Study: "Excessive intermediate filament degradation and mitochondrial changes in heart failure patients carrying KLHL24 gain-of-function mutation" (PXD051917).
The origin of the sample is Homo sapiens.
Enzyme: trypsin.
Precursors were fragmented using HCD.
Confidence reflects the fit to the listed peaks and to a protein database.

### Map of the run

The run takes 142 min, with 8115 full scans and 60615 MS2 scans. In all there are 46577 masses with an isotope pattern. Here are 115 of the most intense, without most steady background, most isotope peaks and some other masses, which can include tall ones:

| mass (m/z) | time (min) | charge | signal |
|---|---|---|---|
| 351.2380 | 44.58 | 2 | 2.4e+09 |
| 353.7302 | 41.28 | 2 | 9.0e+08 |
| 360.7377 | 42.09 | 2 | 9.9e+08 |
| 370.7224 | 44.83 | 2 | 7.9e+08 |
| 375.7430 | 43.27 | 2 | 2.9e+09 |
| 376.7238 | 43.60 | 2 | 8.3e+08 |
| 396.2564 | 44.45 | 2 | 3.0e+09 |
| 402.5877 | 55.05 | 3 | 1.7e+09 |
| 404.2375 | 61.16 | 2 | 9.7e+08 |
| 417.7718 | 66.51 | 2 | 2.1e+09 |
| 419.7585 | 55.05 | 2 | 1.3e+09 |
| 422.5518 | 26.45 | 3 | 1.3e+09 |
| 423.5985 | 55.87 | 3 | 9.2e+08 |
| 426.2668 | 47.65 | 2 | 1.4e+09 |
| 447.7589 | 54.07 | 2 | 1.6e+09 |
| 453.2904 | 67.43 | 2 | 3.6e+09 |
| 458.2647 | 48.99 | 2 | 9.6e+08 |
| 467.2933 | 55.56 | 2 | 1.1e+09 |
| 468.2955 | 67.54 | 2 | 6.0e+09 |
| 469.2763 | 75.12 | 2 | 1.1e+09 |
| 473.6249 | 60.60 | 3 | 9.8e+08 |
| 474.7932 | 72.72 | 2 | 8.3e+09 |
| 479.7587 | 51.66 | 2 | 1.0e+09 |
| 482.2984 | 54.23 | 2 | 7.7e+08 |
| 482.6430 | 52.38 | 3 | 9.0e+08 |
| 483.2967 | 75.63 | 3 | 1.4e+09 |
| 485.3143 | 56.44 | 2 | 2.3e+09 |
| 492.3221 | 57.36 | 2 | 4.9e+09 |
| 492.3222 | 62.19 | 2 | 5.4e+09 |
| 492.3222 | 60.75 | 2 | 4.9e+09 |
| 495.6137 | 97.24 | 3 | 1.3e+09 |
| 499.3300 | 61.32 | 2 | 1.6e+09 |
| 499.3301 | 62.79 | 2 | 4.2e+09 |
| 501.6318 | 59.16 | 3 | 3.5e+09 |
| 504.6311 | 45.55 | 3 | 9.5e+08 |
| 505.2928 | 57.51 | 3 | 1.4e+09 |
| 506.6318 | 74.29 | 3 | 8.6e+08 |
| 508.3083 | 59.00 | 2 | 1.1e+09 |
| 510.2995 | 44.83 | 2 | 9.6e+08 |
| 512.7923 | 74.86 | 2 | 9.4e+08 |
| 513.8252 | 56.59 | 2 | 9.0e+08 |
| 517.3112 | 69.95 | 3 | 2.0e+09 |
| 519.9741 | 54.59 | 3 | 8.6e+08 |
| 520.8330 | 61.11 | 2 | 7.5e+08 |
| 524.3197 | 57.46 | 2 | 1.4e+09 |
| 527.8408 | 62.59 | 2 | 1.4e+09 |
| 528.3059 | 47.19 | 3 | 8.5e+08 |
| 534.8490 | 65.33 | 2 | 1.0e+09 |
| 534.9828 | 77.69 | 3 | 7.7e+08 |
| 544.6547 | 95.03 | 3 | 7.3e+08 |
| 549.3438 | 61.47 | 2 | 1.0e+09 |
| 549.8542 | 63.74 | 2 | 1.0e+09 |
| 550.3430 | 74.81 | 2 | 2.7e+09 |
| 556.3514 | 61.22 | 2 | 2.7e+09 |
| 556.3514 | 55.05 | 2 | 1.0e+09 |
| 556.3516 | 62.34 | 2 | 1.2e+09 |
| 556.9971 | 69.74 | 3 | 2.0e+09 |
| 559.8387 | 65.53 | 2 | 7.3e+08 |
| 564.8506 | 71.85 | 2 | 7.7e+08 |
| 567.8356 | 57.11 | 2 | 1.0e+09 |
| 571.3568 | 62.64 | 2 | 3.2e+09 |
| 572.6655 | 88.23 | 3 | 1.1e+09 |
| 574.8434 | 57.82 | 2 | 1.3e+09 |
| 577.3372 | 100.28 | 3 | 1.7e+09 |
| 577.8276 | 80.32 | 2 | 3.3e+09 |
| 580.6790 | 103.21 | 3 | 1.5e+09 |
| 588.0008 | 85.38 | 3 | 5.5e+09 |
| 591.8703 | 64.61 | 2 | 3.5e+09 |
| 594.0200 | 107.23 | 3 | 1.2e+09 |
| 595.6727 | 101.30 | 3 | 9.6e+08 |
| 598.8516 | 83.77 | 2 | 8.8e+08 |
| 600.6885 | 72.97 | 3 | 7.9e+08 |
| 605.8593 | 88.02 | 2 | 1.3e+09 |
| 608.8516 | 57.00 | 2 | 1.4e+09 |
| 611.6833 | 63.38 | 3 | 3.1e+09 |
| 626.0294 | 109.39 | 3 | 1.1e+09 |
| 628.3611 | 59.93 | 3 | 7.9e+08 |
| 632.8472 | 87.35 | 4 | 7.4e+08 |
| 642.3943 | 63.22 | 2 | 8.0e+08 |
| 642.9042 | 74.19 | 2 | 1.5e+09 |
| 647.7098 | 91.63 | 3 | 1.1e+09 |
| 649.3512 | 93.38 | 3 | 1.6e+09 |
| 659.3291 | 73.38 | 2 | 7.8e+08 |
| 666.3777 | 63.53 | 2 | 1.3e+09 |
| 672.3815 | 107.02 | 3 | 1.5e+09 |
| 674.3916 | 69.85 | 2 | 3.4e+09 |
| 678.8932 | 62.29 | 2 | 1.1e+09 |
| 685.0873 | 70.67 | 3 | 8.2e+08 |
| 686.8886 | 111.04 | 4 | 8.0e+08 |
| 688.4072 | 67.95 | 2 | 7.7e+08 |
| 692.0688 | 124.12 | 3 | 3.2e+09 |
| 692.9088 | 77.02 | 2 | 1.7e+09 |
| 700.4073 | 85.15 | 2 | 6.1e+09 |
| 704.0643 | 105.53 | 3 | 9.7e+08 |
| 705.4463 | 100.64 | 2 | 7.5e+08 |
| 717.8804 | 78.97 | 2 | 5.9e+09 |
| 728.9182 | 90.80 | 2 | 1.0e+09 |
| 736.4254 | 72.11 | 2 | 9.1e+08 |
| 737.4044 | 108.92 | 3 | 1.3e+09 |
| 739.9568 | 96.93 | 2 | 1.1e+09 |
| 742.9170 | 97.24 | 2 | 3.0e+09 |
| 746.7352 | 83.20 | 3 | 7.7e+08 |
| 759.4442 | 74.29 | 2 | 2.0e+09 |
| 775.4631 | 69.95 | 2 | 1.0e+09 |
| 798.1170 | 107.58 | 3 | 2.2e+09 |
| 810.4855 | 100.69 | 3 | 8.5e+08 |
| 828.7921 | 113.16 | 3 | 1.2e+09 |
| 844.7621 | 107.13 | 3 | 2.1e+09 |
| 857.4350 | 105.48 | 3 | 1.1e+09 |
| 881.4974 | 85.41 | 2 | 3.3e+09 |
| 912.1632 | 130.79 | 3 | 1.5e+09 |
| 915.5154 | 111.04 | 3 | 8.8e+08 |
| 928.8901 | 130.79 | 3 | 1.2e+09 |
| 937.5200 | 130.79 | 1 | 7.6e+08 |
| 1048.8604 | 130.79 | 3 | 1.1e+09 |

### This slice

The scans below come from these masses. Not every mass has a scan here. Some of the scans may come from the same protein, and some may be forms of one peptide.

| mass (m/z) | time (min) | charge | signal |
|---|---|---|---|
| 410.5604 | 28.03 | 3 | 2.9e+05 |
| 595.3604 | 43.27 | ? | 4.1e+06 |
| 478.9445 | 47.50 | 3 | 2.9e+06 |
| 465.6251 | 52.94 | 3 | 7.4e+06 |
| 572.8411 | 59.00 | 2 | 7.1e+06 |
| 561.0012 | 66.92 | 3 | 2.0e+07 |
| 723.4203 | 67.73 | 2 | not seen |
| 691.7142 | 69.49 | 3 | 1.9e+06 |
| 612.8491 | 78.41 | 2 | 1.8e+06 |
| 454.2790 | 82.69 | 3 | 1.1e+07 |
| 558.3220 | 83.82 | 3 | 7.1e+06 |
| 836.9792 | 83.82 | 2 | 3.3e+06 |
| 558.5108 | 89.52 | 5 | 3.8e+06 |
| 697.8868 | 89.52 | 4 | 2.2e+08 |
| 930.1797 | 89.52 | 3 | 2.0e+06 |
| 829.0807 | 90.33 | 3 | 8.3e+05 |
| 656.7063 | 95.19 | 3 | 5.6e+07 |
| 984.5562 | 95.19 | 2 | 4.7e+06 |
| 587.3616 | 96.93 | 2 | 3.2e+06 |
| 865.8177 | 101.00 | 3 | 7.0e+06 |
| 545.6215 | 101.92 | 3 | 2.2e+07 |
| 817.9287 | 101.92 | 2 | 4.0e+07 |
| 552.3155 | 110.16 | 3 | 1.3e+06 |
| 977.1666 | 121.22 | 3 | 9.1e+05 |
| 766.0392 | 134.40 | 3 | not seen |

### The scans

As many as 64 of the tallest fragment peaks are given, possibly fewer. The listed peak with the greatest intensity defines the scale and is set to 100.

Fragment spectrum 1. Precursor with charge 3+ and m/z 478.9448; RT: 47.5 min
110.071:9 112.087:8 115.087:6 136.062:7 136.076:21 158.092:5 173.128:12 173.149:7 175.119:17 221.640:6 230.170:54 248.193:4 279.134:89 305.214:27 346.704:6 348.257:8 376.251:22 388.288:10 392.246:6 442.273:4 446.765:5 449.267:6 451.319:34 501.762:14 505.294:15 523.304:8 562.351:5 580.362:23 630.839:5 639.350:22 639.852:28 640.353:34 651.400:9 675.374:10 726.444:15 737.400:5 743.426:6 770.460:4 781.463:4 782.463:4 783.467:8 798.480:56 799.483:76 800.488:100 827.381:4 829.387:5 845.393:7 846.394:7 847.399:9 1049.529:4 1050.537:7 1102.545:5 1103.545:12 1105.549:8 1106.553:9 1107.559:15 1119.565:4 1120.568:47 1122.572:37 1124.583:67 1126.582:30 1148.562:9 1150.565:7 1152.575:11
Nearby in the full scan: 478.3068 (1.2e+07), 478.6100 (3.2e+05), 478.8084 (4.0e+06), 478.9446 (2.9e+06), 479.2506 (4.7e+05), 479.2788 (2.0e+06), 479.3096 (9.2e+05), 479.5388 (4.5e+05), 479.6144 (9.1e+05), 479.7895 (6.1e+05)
Ion assignments:
451.319  y1
305.214  intact tag
580.362  y2
136.076  imm. Y
675.374  b4-NH3
112.087  imm. R-NH3
392.246  b1
449.267  b2
346.704  b4++
743.426  y3
562.351  y2-H2O
Top hit: (+304.21)-SGSRYEK(+304.21) (probable)
Protein: Serine/arginine-rich splicing factor 10 (SRSF10, O75494)

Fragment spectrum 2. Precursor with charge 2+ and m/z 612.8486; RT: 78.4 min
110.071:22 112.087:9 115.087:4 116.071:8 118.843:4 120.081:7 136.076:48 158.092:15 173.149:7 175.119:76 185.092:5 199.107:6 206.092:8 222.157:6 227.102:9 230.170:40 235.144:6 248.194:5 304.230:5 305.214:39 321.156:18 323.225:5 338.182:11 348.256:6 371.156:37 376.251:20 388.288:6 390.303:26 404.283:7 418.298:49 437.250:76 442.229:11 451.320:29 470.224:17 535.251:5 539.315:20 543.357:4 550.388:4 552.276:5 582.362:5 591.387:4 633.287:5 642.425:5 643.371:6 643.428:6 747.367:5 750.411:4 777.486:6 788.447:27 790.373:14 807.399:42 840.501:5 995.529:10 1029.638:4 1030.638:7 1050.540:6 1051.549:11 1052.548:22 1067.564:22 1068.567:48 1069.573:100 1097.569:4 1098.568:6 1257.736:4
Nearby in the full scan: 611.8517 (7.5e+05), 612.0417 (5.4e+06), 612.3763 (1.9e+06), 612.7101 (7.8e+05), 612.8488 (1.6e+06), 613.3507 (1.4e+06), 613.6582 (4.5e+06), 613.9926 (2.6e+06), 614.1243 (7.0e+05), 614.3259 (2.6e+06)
Ion assignments:
437.250  y3
175.119  y1
418.298  b1
136.076  imm. Y
807.399  y7
305.214  intact tag
371.156  internal PSAD
788.447  b5
390.303  a1
321.156  y2-NH3
470.224  internal PSADV
158.092  y1-NH3
790.373  y7-NH3
338.182  y2
112.087  imm. R-NH3
552.276  y4
633.287  internal PSADVY
535.251  y4-NH3
Top hit: (+304.21)-LPSADVYR (secure)
Protein: Son of sevenless homolog 1 (SOS1, Q07889)

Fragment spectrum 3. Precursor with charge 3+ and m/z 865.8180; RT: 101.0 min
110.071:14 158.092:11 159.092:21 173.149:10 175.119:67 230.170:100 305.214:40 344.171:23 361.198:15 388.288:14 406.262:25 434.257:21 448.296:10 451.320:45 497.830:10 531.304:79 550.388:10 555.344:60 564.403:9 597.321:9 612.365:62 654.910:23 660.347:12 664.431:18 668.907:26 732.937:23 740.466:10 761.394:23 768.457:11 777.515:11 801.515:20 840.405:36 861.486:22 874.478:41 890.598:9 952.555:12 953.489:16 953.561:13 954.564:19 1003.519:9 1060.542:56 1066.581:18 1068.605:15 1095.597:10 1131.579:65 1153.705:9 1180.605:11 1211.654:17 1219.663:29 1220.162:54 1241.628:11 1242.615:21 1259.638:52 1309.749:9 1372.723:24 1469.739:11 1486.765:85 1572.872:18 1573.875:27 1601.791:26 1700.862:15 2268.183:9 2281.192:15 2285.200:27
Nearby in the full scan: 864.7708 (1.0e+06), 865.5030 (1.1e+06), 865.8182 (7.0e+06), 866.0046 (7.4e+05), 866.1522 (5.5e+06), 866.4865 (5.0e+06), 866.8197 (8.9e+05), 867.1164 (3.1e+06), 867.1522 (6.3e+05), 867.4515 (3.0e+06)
Ion assignments:
1486.765  y13
531.304  y4
175.119  y1
1131.579  y10
612.365  b6++
555.344  b5++
1060.542  y9
1259.638  y11
874.478  y7
305.214  intact tag
1601.791  y14
668.907  b7++
406.262  b1
1372.723  y12
732.937  b8++
761.394  y6
344.171  y2-NH3
861.486  b11++
1242.615  y11-NH3
159.092  imm. W
361.198  y2
1700.862  y15
660.347  y5
1469.739  y13-NH3
1241.628  y11-H2O
768.457  b9++
158.092  y1-NH3
448.296  b3++
497.830  b4++
1095.597  y17++
1003.519  y8
Top hit: (+304.21)-TGK(+304.21)VDNIQAGELTEGIWR (secure)
Protein: FACT complex subunit SSRP1 (SSRP1, Q08945)

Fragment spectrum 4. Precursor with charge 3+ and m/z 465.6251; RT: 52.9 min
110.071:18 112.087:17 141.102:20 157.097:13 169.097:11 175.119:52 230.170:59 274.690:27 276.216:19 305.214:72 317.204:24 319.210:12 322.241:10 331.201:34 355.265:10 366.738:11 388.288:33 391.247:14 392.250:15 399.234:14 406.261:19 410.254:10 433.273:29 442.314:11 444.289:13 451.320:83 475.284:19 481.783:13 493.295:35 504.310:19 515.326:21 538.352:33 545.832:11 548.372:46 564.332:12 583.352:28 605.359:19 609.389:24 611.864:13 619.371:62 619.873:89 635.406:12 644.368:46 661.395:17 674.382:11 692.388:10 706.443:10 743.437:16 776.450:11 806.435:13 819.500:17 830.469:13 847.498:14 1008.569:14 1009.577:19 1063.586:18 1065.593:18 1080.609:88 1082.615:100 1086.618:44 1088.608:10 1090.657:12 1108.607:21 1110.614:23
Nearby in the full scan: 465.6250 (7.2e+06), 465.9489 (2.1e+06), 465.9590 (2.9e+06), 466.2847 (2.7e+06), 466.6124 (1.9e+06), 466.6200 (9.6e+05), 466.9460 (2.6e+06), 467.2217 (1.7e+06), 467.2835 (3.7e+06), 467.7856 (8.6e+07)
Ion assignments:
451.320  y1
305.214  intact tag
548.372  y2
644.368  b3-NH3
331.201  b3++
274.690  y2++
515.326  b2-NH3
661.395  b3
112.087  imm. R-NH3
819.500  a5
743.437  b4-NH3
847.498  b5
830.469  b5-NH3
635.406  y3
Top hit: (+304.21)-RAEVSPK(+304.21) (probable)
Protein: Synemin (SYNM, O15061)
Probably co-isolated: (+304.21)-QATSPASK(+304.21) (3+), giving b2 504.310, y2 538.352, b3 605.359, y3 609.389, b4 692.388, y4 706.443

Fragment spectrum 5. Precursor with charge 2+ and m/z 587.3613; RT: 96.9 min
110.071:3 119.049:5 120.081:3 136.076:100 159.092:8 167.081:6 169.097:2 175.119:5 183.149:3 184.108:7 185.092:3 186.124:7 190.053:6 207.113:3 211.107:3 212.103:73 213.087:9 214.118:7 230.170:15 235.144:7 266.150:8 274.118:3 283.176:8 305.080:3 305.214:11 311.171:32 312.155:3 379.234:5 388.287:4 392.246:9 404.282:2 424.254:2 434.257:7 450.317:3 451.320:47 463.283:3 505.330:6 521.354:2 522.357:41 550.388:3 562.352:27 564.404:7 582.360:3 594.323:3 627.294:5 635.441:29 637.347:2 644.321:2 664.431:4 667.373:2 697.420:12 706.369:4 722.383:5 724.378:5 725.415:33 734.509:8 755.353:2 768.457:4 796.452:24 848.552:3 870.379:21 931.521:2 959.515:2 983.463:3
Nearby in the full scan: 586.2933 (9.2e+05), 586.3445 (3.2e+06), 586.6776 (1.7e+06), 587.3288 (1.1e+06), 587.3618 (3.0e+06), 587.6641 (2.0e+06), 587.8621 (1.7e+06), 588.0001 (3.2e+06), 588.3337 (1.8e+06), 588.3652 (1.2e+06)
Ion assignments:
451.320  y1
522.357  y2
311.171  internal VPN
635.441  y3
305.214  intact tag
734.509  y4
505.330  y2-NH3
848.552  y5
211.107  b2-H2O
424.254  internal PNVL
Top hit: (+42.01)-SVPNVLAK(+304.21) (secure)
Protein: Isoform 8 of Breast cancer anti-estrogen resistance protein 1 (BCAR1, P56945-8)

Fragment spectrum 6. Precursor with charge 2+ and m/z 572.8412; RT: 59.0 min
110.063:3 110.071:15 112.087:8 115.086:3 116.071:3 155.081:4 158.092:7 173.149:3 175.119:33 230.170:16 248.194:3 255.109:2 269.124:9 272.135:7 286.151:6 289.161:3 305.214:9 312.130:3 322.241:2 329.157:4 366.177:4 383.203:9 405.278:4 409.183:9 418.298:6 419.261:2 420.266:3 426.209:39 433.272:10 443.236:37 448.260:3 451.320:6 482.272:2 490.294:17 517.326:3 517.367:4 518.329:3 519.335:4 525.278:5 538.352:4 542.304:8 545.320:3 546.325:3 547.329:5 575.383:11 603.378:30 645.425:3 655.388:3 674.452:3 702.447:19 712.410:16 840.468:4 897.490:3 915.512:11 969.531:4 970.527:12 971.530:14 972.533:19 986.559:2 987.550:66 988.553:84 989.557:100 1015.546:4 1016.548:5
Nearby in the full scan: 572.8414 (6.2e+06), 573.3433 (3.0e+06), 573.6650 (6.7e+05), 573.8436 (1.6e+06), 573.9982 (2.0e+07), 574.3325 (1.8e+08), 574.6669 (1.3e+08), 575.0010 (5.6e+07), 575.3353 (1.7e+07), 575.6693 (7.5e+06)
Ion assignments:
426.209  y4-NH3
443.236  y4
175.119  y1
603.378  b3
702.447  b4
490.294  b2
712.410  y7
575.383  a3
433.272  b1
305.214  intact tag
269.124  internal PGN
542.304  y5
112.087  imm. R-NH3
158.092  y1-NH3
272.135  y2-NH3
525.278  y5-NH3
405.278  a1
329.157  y3-NH3
674.452  a4
655.388  y6
289.161  y2
Top hit: (+304.21)-QGIVPGNR (secure)
Protein: Isoform 8 of Breast cancer anti-estrogen resistance protein 1 (BCAR1, P56945-8) (or a close relative)

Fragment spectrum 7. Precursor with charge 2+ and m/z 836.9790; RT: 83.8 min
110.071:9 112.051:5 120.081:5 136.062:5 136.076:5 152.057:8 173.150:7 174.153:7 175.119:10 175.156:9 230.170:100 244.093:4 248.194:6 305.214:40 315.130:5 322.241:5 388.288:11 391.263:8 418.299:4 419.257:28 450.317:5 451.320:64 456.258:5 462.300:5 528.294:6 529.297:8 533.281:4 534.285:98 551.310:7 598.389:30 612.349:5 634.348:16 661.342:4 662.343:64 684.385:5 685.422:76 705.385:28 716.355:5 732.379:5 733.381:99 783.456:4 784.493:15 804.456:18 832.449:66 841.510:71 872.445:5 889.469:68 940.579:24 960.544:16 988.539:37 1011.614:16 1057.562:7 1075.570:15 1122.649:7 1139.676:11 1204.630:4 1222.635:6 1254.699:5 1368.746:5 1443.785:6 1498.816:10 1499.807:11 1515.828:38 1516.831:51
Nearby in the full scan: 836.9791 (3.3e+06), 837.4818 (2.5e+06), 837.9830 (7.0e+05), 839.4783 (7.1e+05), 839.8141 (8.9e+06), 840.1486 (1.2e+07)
Ion assignments:
733.381  b4
534.285  b2
685.422  y3
841.510  y5
889.469  b6
832.449  b5
451.320  y1
662.343  b3
305.214  intact tag
988.539  b7
598.389  y2
419.257  b1
705.385  a4
940.579  y6
804.456  a5
960.544  a7
634.348  a3
1011.614  y7
784.493  y4
1075.570  b8
1139.676  y8
391.263  a1
1122.649  y8-NH3
1057.562  b8-H2O
1222.635  b9
120.081  imm. F
872.445  b6-NH3
315.130  internal DQA
716.355  b4-NH3
1254.699  y9
244.093  internal DQ
1204.630  b9-H2O
Top hit: (+304.21)-NDQAVGVSFK(+304.21) (secure)
Protein: Synemin (SYNM, O15061)

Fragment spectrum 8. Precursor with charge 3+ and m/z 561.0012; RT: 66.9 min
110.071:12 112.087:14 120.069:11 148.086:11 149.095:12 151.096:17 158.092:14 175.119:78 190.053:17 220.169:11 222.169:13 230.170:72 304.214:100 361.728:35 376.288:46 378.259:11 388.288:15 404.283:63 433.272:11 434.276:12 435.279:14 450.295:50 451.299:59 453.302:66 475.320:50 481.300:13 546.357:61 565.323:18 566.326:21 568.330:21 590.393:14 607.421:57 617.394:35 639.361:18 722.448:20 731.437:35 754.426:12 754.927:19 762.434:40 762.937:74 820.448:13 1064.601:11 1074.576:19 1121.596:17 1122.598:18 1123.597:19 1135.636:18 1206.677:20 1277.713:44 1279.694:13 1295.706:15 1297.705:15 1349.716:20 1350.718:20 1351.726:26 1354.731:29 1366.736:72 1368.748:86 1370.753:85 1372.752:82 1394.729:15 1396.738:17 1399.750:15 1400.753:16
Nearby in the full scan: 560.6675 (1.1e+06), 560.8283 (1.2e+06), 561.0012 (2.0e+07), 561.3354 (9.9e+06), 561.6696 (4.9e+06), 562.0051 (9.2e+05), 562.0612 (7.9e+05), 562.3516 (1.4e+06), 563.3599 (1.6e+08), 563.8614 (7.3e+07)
Ion assignments:
304.214  y2++
175.119  y1
404.283  b1
546.357  b3
607.421  y2
475.320  b2
376.288  a1
1277.713  y9
617.394  b4
361.728  y3++
731.437  b5
722.448  y3
1206.677  y8
1074.576  b8
1135.636  y7
639.361  y9++
112.087  imm. R-NH3
590.393  y2-NH3
158.092  y1-NH3
820.448  y4-NH3
1064.601  y6
Top hit: (+304.21)-VAAANIDDK(+304.21)R (secure)
Protein: Isoform 2 of PDZ and LIM domain protein 3 (PDLIM3, Q53GG5-2) (or a close relative)

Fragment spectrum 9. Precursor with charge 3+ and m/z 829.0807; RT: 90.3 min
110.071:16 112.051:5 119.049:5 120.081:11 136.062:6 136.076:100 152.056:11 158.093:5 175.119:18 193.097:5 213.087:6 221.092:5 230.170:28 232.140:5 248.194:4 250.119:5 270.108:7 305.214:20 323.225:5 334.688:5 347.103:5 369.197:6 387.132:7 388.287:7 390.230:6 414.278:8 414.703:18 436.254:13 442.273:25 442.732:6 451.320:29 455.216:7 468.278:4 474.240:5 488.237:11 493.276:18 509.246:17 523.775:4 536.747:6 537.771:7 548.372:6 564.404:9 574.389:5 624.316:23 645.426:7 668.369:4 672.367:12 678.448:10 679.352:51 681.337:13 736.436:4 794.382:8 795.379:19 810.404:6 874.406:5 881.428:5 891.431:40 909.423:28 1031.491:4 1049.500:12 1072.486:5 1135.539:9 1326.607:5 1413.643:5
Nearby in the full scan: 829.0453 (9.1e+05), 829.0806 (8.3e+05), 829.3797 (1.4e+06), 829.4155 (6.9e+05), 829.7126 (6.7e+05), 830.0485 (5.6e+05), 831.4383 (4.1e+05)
Ion assignments:
451.320  y1
442.273  b1
305.214  intact tag
414.703  b4++
110.071  imm. H
488.237  b5++
120.081  imm. F
678.448  y3
564.404  y2
414.278  a1
537.771  b6++
387.132  internal PEC(+57.02)
334.688  b3++
347.103  internal C(+57.02)AD
668.369  b3
Top hit: (+304.21)-HPEC(+57.02)FVC(+57.02)ADC(+57.02)NLNLK(+304.21) (secure)
Protein: Isoform 2 of PDZ and LIM domain protein 3 (PDLIM3, Q53GG5-2) (or a close relative)
Probably co-isolated: (+304.21)-MGMGNNYSGGYGTPDGLGGYGR (3+), giving y1 175.119, y2 232.140, b2 493.276, y5 509.246, b3 624.316, y7 679.352, b4 681.337, y8 794.382, b5 795.379, y9 891.431, b6 909.423, y11 1049.500, b7 1072.486, y14 1326.607, y15 1413.643

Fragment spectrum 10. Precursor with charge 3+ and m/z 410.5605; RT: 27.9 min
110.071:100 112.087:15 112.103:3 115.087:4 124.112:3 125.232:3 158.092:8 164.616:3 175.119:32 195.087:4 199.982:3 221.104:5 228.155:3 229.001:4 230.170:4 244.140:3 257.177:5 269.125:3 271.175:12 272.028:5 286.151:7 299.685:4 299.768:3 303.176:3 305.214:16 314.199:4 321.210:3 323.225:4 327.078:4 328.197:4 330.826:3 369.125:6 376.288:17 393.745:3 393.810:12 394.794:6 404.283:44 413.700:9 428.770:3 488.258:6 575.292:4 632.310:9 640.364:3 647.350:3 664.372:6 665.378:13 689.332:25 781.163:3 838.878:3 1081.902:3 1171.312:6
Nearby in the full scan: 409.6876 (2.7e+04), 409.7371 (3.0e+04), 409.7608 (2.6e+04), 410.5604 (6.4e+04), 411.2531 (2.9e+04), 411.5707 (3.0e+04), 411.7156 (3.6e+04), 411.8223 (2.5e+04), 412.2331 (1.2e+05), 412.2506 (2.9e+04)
Ion assignments:
110.071  imm. H
404.283  b1
175.119  y1
689.332  y8
376.288  a1
305.214  intact tag
112.087  imm. R-NH3
271.175  b2++
632.310  y7
413.700  y9++
158.092  y1-NH3
286.151  y2-NH3
488.258  y5
299.685  b3++
195.087  internal HG
575.292  y6
328.197  b4++
303.176  y2
Top hit: (+304.21)-VHGGSGGAQR (secure)
Protein: Isoform 2 of PDZ and LIM domain protein 3 (PDLIM3, Q53GG5-2) (or a close relative)

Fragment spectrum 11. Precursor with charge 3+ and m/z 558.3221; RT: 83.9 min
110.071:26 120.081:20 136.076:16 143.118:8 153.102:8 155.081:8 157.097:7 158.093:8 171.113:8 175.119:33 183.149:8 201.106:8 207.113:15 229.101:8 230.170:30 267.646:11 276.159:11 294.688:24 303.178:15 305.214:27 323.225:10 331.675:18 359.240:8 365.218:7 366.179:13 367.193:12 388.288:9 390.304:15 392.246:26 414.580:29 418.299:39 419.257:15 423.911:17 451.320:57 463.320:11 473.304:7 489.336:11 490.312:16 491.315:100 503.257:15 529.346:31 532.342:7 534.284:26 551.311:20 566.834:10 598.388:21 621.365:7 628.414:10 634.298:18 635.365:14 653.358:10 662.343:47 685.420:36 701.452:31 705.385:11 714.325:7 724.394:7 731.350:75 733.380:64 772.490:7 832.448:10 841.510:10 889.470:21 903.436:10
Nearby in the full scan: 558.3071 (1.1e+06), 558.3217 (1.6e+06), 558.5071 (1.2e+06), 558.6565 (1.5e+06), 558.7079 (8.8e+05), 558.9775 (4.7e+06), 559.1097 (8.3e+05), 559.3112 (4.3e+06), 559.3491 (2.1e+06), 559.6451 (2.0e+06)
Same neutral mass as scan 7, at another charge and at about the same time. The peaks in common include that scan's b3, b4, b5, b6, y1, y2, y3 and y5.
Ion assignments:
733.380  b4
451.320  y1
662.343  b3
685.420  y3
305.214  intact tag
534.284  b2
889.470  b6
598.388  y2
120.081  imm. F
419.257  b1
705.385  a4
841.510  y5
832.448  b5
Top hit: (+304.21)-NDQAVGVSFK(+304.21) (secure)
Protein: Synemin (SYNM, O15061)
Probably co-isolated: (+304.21)-SVPLATAPMAEQR (3+), giving y1 175.119, y2 303.178, b2 491.315, y4 503.257, y5 634.298, b4 701.452, y6 731.350, b5 772.490, y8 903.436

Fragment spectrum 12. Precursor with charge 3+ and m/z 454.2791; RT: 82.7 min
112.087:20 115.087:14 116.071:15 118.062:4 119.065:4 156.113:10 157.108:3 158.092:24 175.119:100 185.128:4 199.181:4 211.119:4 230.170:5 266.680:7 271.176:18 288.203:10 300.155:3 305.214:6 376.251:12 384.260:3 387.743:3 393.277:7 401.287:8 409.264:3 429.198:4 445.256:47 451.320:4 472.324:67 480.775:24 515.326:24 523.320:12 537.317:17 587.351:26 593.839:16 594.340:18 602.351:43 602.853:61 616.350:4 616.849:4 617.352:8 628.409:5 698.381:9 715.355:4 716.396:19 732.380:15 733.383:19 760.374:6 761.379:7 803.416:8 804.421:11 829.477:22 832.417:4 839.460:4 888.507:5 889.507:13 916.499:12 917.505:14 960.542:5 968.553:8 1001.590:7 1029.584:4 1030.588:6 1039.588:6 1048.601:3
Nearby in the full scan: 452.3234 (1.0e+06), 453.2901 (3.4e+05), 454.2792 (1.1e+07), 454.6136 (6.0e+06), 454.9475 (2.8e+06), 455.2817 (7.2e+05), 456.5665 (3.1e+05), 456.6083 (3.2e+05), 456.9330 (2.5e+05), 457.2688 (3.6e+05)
Ion assignments:
175.119  y1
472.324  y4
445.256  b5++
587.351  y5
158.092  y1-NH3
515.326  b2-NH3
480.775  b6++
829.477  y7
112.087  imm. R-NH3
716.396  y6
271.176  y2-NH3
537.317  b7++
889.507  b5
376.251  b1
288.203  y2
698.381  y6-H2O
968.553  y8-NH3
401.287  y3
266.680  b2++
305.214  intact tag
628.409  b3-NH3
960.542  b6
185.128  internal AL
429.198  internal LEDA
300.155  internal DAL
157.108  y1-H2O
387.743  b4++
384.260  y3-NH3
Top hit: (+304.21)-ARLEDALLR (secure)
Protein: Synemin (SYNM, O15061)

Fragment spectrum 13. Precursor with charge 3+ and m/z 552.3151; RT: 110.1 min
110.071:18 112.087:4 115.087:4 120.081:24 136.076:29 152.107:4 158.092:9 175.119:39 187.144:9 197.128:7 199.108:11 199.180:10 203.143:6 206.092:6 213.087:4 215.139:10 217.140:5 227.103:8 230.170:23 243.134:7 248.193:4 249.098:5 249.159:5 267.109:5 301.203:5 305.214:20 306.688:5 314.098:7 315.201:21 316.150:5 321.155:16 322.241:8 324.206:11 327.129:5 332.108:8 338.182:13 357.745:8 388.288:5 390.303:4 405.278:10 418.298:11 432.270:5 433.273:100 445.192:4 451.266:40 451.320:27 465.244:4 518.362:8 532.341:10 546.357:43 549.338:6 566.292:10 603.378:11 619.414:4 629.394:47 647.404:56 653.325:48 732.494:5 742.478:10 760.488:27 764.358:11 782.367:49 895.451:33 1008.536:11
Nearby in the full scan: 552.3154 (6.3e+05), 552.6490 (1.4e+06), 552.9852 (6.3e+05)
Ion assignments:
433.273  b1
647.404  b3
782.367  y6
653.325  y5
629.394  b3-H2O
546.357  b2
451.266  y3
175.119  y1
895.451  y7
136.076  imm. Y
760.488  b4
305.214  intact tag
321.155  y2-NH3
338.182  y2
764.358  y6-H2O
1008.536  y8
405.278  a1
215.139  internal LT
742.478  b4-H2O
566.292  y4
158.092  y1-NH3
187.144  internal LT-CO
518.362  a2
332.108  internal ESD
197.128  internal LT-H2O
243.134  internal LE
314.098  internal ESD-H2O
732.494  a4
316.150  internal SDL
445.192  internal LESD
619.414  a3
112.087  imm. R-NH3
Top hit: (+304.21)-QLTLLESDLYR (secure)
Protein: Son of sevenless homolog 1 (SOS1, Q07889) (or a close relative)

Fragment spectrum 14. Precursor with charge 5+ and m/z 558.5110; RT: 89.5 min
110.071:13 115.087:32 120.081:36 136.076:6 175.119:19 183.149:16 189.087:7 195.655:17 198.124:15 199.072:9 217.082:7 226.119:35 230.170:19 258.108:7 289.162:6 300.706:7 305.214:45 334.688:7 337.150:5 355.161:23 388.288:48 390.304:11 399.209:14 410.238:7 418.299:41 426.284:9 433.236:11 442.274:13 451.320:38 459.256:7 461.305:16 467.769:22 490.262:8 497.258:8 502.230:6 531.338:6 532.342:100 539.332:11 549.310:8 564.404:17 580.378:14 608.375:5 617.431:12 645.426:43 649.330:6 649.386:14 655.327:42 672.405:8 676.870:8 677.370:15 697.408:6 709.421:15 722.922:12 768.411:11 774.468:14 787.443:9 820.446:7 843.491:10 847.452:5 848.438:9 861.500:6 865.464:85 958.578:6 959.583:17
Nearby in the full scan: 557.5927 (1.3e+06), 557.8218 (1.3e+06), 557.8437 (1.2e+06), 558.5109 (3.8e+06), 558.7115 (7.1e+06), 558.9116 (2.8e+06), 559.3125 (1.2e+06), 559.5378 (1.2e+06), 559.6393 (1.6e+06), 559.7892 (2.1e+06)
Ion assignments:
532.342  b2
865.464  y8
305.214  intact tag
645.426  b3
655.327  y6
418.299  b1
120.081  imm. F
226.119  internal PQ
355.161  internal EPQ
175.119  y1
709.421  internal EFK(+304.21)
198.124  internal PQ-CO
649.386  y9++
774.468  b4
580.378  internal FK(+304.21)
110.071  imm. H
617.431  a3
722.922  y10++
768.411  y7
433.236  y8++
390.304  a1
843.491  b5-H2O
199.072  internal ES-H2O
848.438  y8-NH3
787.443  y11++
497.258  y4
217.082  internal ES
258.108  internal QE
189.087  internal ES-CO
861.500  b5
289.162  y2
502.230  internal PQEF
337.150  internal EPQ-H2O
847.452  y8-H2O
Top hit: (+304.21)-INLESEPQEFK(+304.21)PIGTAHNR (secure)
Protein: Isoform 2 of PDZ and LIM domain protein 3 (PDLIM3, Q53GG5-2) (or a close relative)

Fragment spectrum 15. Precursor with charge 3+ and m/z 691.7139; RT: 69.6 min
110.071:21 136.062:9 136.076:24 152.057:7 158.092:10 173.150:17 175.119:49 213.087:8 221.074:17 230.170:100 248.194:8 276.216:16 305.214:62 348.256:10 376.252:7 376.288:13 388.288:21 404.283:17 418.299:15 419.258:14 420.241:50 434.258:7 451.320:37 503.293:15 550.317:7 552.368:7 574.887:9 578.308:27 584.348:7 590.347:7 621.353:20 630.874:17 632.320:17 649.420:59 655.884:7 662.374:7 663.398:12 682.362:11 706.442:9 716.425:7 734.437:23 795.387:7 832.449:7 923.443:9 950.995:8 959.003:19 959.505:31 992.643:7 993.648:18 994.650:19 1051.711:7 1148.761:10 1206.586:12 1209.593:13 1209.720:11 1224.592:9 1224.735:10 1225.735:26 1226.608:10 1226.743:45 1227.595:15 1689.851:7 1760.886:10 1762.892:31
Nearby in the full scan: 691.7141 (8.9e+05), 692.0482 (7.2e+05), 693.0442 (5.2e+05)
Ion assignments:
305.214  intact tag
175.119  y1
404.283  b1
503.293  y4
376.288  a1
158.092  y1-NH3
662.374  b4
655.884  b7++
Top hit: (+304.21)-VSGNK(+304.21)SEMESLQR (probable)
Protein: Rho GTPase-activating protein 35 (ARHGAP35, Q9NRY4)

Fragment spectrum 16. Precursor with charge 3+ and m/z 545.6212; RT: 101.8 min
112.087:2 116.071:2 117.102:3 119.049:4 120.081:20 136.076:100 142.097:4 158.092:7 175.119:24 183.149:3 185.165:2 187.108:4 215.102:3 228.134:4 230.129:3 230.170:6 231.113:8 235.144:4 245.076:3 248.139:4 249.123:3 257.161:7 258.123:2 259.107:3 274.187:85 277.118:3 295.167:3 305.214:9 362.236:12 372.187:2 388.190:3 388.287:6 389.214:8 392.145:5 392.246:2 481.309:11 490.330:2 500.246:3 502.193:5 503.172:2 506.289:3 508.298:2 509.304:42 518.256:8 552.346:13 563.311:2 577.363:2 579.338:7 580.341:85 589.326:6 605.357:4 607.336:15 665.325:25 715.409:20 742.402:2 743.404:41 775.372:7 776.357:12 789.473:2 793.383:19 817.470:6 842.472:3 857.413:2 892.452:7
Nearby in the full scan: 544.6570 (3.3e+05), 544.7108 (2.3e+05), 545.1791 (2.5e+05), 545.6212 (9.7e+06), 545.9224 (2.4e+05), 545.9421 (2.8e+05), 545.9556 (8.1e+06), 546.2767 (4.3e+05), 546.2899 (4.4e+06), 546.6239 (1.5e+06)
Ion assignments:
136.076  imm. Y
274.187  y2
580.341  b3
509.304  b2
743.404  b4
665.325  y5
175.119  y1
120.081  imm. F
715.409  a4
793.383  y6
552.346  a3
776.357  y6-NH3
362.236  b1
481.309  a2
305.214  intact tag
389.214  y3
518.256  y4
775.372  y6-H2O
257.161  y2-NH3
892.452  y7
158.092  y1-NH3
392.145  internal FED
228.134  internal VQ
187.108  internal DV-CO
842.472  b5
259.107  internal FE-H2O
388.190  y6-H2O++
249.123  internal FE-CO
245.076  internal ED
215.102  internal DV
277.118  internal FE
500.246  y4-H2O
372.187  y3-NH3
112.087  imm. R-NH3
Top hit: (+304.21)-GFAYVQFEDVR (secure)
Protein: Serine/arginine-rich splicing factor 10 (SRSF10, O75494) (or a close relative)

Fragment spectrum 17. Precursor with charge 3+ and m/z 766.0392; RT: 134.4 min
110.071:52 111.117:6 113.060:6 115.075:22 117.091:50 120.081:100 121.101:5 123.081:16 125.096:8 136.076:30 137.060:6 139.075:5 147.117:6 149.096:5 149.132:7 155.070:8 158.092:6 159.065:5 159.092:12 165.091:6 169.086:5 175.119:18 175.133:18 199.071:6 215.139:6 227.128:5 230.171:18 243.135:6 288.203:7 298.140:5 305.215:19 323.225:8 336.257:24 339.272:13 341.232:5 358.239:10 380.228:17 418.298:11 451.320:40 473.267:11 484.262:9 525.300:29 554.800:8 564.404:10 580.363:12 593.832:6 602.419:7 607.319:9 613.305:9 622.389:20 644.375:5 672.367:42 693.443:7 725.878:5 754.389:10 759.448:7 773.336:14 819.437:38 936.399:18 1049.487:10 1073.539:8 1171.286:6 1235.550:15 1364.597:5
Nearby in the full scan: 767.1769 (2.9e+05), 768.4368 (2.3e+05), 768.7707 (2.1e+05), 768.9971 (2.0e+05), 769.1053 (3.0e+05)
Ion assignments:
120.081  imm. F
110.071  imm. H
672.367  b3
819.437  b4
136.076  imm. Y
525.300  b2
305.215  intact tag
936.399  y7
175.119  y1
1235.550  y10
773.336  y6
1049.487  y8
613.305  y5
484.262  y4
158.092  y1-NH3
215.139  internal IE-CO
243.135  internal IE
644.375  a3
1364.597  y11
Top hit: (+304.21)-GYFFIEGELYC(+57.02)ETHAR (secure)
Protein: Isoform 2 of PDZ and LIM domain protein 3 (PDLIM3, Q53GG5-2) (or a close relative)

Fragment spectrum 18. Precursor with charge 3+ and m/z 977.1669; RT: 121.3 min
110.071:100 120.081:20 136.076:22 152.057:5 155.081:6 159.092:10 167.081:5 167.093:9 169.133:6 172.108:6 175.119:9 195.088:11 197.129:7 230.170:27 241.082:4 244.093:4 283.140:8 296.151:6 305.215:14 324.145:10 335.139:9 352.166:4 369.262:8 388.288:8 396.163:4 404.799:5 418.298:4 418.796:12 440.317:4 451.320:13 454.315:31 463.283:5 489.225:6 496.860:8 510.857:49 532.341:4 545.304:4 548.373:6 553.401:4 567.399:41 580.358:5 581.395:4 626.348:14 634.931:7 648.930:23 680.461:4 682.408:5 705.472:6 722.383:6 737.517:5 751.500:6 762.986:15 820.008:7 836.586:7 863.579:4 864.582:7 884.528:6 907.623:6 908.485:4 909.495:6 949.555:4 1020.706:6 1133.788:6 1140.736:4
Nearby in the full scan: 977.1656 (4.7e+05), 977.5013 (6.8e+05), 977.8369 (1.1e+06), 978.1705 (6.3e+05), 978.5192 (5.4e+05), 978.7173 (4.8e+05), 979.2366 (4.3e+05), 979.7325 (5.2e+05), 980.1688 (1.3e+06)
Ion assignments:
110.071  imm. H
510.857  b4++
567.399  b5++
454.315  b3++
648.930  b6++
136.076  imm. Y
120.081  imm. F
762.986  b8++
305.215  intact tag
418.796  b2++
195.088  internal GH
159.092  imm. W
324.145  internal HW
167.093  internal GH-CO
369.262  b1++
836.586  b2
820.008  b9++
489.225  y3
907.623  b3
296.151  internal HW-CO
1133.788  b5
705.472  b7++
884.528  b10++
1020.706  b4
737.517  b1
352.166  y2
244.093  internal NE
Top hit: (+304.21)-K(+304.21)VALLYLDNEEEENDGHWF (secure)
Protein: Synemin (SYNM, O15061)

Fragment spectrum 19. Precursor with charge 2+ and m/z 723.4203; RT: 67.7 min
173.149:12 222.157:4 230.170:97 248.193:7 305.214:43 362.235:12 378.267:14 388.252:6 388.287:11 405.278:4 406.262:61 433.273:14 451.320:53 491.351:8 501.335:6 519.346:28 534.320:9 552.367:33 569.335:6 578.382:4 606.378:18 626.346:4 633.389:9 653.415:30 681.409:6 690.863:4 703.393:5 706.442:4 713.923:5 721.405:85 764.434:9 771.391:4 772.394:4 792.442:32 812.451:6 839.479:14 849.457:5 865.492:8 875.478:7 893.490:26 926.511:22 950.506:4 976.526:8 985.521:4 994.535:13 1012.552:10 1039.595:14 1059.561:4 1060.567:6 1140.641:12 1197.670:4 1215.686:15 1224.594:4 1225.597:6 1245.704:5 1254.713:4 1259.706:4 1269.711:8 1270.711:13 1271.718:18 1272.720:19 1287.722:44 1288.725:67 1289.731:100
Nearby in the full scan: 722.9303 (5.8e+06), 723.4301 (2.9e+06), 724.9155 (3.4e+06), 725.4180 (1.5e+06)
Ion assignments:
451.320  y1
305.214  intact tag
433.273  b1
534.320  b2
633.389  b3
764.434  b4
812.451  y4
681.409  y3
405.278  a1
Top hit: (+304.21)-QTVMTEK(+304.21) selected as M+1 (probable)
Protein: Synemin (SYNM, O15061)

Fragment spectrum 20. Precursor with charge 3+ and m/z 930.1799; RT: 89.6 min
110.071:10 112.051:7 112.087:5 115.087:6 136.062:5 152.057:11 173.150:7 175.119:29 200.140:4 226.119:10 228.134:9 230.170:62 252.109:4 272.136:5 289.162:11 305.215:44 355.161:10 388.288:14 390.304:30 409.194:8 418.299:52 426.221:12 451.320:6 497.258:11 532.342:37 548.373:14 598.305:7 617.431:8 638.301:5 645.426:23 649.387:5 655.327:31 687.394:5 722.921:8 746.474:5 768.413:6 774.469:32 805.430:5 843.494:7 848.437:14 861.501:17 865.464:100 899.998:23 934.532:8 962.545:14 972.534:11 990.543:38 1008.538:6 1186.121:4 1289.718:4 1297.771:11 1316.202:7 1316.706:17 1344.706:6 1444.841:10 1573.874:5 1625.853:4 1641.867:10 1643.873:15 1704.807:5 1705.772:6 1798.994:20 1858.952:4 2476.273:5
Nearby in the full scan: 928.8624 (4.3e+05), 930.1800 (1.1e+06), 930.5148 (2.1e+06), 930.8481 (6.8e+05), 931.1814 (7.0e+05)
Same neutral mass as scan 14, at another charge and at about the same time. Recurring here: scan 14's y1, y2, y4, y6, y7, y8, y9++ and y10++.
Ion assignments:
865.464  y8
418.299  b1
305.215  intact tag
990.543  b6
532.342  b2
774.469  b4
655.327  y6
390.304  a1
175.119  y1
899.998  y13++
645.426  b3
1798.994  y13
1316.706  a9
861.501  b5
848.437  y8-NH3
962.545  b11++
426.221  y3
289.162  y2
497.258  y4
1297.771  y9
972.534  b6-H2O
110.071  imm. H
1444.841  y10
226.119  internal PQ
355.161  internal EPQ
228.134  internal NL
617.431  a3
934.532  internal PQEFK(+304.21)
409.194  y3-NH3
722.921  y10++
598.305  y5
843.494  b5-H2O
768.413  y7
1344.706  b9
1573.874  y11
638.301  y6-NH3
272.136  y2-NH3
112.087  imm. R-NH3
746.474  a4
649.387  y9++
252.109  internal HN
1186.121  y18++
200.140  internal NL-CO
Top hit: (+304.21)-INLESEPQEFK(+304.21)PIGTAHNR (secure)
Protein: Isoform 2 of PDZ and LIM domain protein 3 (PDLIM3, Q53GG5-2) (or a close relative)

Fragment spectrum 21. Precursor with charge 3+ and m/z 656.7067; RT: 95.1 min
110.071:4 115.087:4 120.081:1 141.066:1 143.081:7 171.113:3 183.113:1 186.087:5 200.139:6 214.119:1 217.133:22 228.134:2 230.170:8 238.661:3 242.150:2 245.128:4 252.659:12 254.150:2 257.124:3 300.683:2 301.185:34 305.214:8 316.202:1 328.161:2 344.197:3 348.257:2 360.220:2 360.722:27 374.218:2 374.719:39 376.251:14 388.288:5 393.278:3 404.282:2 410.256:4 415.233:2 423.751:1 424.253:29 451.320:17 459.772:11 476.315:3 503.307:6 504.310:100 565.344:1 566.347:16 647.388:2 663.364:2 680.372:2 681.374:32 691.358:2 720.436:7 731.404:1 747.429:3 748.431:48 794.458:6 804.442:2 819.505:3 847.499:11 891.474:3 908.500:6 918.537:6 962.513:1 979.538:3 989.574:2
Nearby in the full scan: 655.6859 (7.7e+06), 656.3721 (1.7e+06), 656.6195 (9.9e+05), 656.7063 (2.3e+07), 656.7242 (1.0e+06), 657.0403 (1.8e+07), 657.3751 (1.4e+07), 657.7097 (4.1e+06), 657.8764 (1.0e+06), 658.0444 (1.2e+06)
Ion assignments:
504.310  b2
748.431  b4
681.374  y3
217.133  internal PF-CO
451.320  y1
566.347  y2
376.251  b1
847.499  b5
305.214  intact tag
143.081  internal AA
720.436  a4
794.458  y4
200.139  internal NI-CO
918.537  b6
908.500  y5
186.087  internal AN
245.128  internal PF
115.087  internal AA-CO
171.113  internal VA
476.315  a2
344.197  internal PFV
257.124  internal AAN
819.505  a5
979.538  y6
891.474  y5-NH3
663.364  y3-H2O
989.574  b7
415.233  internal PFVA
348.257  a1
228.134  internal NI
242.150  internal VAA
328.161  internal AAAN
120.081  imm. F
214.119  internal AAA
962.513  y6-NH3
731.404  b4-NH3
Top hit: (+304.21)-AQPFVAAANIDDK(+304.21) (secure)
Protein: Isoform 2 of PDZ and LIM domain protein 3 (PDLIM3, Q53GG5-2) (or a close relative)

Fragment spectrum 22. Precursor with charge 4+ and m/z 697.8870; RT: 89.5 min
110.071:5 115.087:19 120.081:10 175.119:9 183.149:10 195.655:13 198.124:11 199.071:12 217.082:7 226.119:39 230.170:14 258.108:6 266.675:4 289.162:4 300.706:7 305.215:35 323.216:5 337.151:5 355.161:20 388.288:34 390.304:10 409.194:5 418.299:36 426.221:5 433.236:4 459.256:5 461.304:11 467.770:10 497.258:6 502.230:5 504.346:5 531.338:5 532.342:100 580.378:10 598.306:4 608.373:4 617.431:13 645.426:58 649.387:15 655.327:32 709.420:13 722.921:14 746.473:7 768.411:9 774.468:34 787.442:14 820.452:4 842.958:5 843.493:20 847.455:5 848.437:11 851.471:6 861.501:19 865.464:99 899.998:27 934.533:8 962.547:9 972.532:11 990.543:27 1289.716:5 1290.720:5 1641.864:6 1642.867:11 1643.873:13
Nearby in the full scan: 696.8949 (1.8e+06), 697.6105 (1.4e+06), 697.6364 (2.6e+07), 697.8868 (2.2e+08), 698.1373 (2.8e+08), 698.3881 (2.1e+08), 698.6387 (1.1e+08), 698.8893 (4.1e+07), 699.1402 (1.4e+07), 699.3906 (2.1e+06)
The same neutral mass as scan 14, in a different charge state and at about the same time. Recurring here: that scan's y4, y6, y7, y8, y8++, y9++, y10++ and y11++.
Ion assignments:
532.342  b2
865.464  y8
645.426  b3
226.119  internal PQ
418.299  b1
305.215  intact tag
774.468  b4
655.327  y6
899.998  y13++
990.543  b6
355.161  internal EPQ
843.493  b5-H2O
861.501  b5
649.387  y9++
722.921  y10++
787.442  y11++
709.420  internal EFK(+304.21)
617.431  a3
199.071  internal ES-H2O
972.532  b6-H2O
198.124  internal PQ-CO
848.437  y8-NH3
580.378  internal FK(+304.21)
390.304  a1
120.081  imm. F
962.547  a6
768.411  y7
175.119  y1
934.533  internal PQEFK(+304.21)
217.082  internal ES
746.473  a4
497.258  y4
851.471  y12++
258.108  internal QE
426.221  y3
110.071  imm. H
337.151  internal EPQ-H2O
502.230  internal PQEF
409.194  y3-NH3
842.958  y12-NH3++
504.346  a2
847.455  y8-H2O
433.236  y8++
289.162  y2
598.306  y5
Top hit: (+304.21)-INLESEPQEFK(+304.21)PIGTAHNR (secure)
Protein: Isoform 2 of PDZ and LIM domain protein 3 (PDLIM3, Q53GG5-2) (or a close relative)

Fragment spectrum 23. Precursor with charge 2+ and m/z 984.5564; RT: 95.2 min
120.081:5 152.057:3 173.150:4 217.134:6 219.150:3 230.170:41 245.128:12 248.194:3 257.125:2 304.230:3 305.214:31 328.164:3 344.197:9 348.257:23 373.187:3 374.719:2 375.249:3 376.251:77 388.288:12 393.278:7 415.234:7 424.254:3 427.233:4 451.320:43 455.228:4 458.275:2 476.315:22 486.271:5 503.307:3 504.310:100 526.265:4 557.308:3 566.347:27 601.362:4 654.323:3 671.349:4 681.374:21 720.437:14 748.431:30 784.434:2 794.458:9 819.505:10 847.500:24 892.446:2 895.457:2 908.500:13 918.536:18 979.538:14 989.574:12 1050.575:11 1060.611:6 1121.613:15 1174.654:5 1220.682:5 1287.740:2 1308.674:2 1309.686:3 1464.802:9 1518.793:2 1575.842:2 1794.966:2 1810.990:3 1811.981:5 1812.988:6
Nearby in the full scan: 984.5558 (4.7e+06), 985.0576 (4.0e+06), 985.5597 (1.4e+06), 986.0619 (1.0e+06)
The same neutral mass as scan 21, in a different charge state and at about the same time. Shared peaks include that scan's b6, b7, y1, y2, y3, y4, y5 and y6.
Ion assignments:
504.310  b2
376.251  b1
451.320  y1
305.214  intact tag
748.431  b4
566.347  y2
847.500  b5
348.257  a1
476.315  a2
681.374  y3
918.536  b6
1121.613  y8
979.538  y6
720.437  a4
908.500  y5
989.574  b7
245.128  internal PF
1050.575  y7
819.505  a5
794.458  y4
1464.802  y11
344.197  internal PFV
415.234  internal PFVA
217.134  internal PF-CO
1060.611  b8
1174.654  b9
1220.682  y9
120.081  imm. F
486.271  internal PFVAA
601.362  b3
557.308  internal PFVAAA
373.187  internal QPF
328.164  internal AAAN
1287.740  b10
1575.842  y12-NH3
257.125  internal AAN
Top hit: (+304.21)-AQPFVAAANIDDK(+304.21) (secure)
Protein: Isoform 2 of PDZ and LIM domain protein 3 (PDLIM3, Q53GG5-2) (or a close relative)

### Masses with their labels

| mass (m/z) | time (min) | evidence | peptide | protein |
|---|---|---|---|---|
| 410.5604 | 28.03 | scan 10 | (+304.21)-VHGGSGGAQR | PDLIM3 (or a close relative) |
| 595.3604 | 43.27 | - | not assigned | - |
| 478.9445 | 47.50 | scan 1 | (+304.21)-SGSRYEK(+304.21) | SRSF10 |
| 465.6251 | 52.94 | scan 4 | (+304.21)-RAEVSPK(+304.21) | SYNM |
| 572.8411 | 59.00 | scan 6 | (+304.21)-QGIVPGNR | BCAR1 (or a close relative) |
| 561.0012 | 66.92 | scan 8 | (+304.21)-VAAANIDDK(+304.21)R | PDLIM3 (or a close relative) |
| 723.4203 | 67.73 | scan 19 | (+304.21)-QTVMTEK(+304.21) selected as M+1 | SYNM |
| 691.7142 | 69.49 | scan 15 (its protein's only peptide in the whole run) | (+304.21)-VSGNK(+304.21)SEMESLQR | ARHGAP35 (rests on one peptide) |
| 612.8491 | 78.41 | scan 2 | (+304.21)-LPSADVYR | SOS1 |
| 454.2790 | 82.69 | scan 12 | (+304.21)-ARLEDALLR | SYNM |
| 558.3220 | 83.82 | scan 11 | (+304.21)-NDQAVGVSFK(+304.21) | SYNM |
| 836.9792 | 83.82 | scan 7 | (+304.21)-NDQAVGVSFK(+304.21) | SYNM |
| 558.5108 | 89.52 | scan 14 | (+304.21)-INLESEPQEFK(+304.21)PIGTAHNR | PDLIM3 (or a close relative) |
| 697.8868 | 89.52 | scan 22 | (+304.21)-INLESEPQEFK(+304.21)PIGTAHNR | PDLIM3 (or a close relative) |
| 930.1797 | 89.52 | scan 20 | (+304.21)-INLESEPQEFK(+304.21)PIGTAHNR | PDLIM3 (or a close relative) |
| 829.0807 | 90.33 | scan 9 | (+304.21)-HPEC(+57.02)FVC(+57.02)ADC(+57.02)NLNLK(+304.21) | PDLIM3 (or a close relative) |
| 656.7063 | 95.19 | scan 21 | (+304.21)-AQPFVAAANIDDK(+304.21) | PDLIM3 (or a close relative) |
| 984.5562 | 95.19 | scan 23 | (+304.21)-AQPFVAAANIDDK(+304.21) | PDLIM3 (or a close relative) |
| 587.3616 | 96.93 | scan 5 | (+42.01)-SVPNVLAK(+304.21) | BCAR1 |
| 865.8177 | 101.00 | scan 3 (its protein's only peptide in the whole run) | (+304.21)-TGK(+304.21)VDNIQAGELTEGIWR | SSRP1 (rests on one peptide) |
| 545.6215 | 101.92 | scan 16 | (+304.21)-GFAYVQFEDVR | SRSF10 (or a close relative) |
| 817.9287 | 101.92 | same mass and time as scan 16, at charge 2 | (+304.21)-GFAYVQFEDVR | SRSF10 (or a close relative) |
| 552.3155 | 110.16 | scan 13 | (+304.21)-QLTLLESDLYR | SOS1 (or a close relative) |
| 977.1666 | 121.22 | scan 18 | (+304.21)-K(+304.21)VALLYLDNEEEENDGHWF | SYNM |
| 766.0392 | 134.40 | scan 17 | (+304.21)-GYFFIEGELYC(+57.02)ETHAR | PDLIM3 (or a close relative) |

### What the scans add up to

- Scans 1 and 16: 2 peptides of Serine/arginine-rich splicing factor 10 (SRSF10, O75494). These scans cover residues 52-62 and 219-225 of its 262 residues. 1 of the peptides could also come from a close relative.
- Scans 2 and 13: 2 peptides of Son of sevenless homolog 1 (SOS1, Q07889). These scans cover residues 569-576 and 787-797 of its 1333 residues. 1 of the peptides could also come from a close relative.
- Scans 4, 7, 11, 12, 18 and 19: 5 peptides of Synemin (SYNM, O15061). These scans cover residues 249-257, 588-594, 1363-1369, 1497-1506 and 1547-1565 of its 1565 residues.
- Scans 5 and 6: 2 peptides of Isoform 8 of Breast cancer anti-estrogen resistance protein 1 (BCAR1, P56945-8). These scans cover residues 2-9 and 52-59 of its 870 residues. 1 of the peptides could also come from a close relative.
- Scans 8, 9, 10, 14, 17, 20, 21, 22 and 23: 6 peptides of Isoform 2 of PDZ and LIM domain protein 3 (PDLIM3, Q53GG5-2). These scans cover residues 103-121, 123-136, 233-242, 266-280 and 283-298 of its 316 residues. Each could also come from a close relative.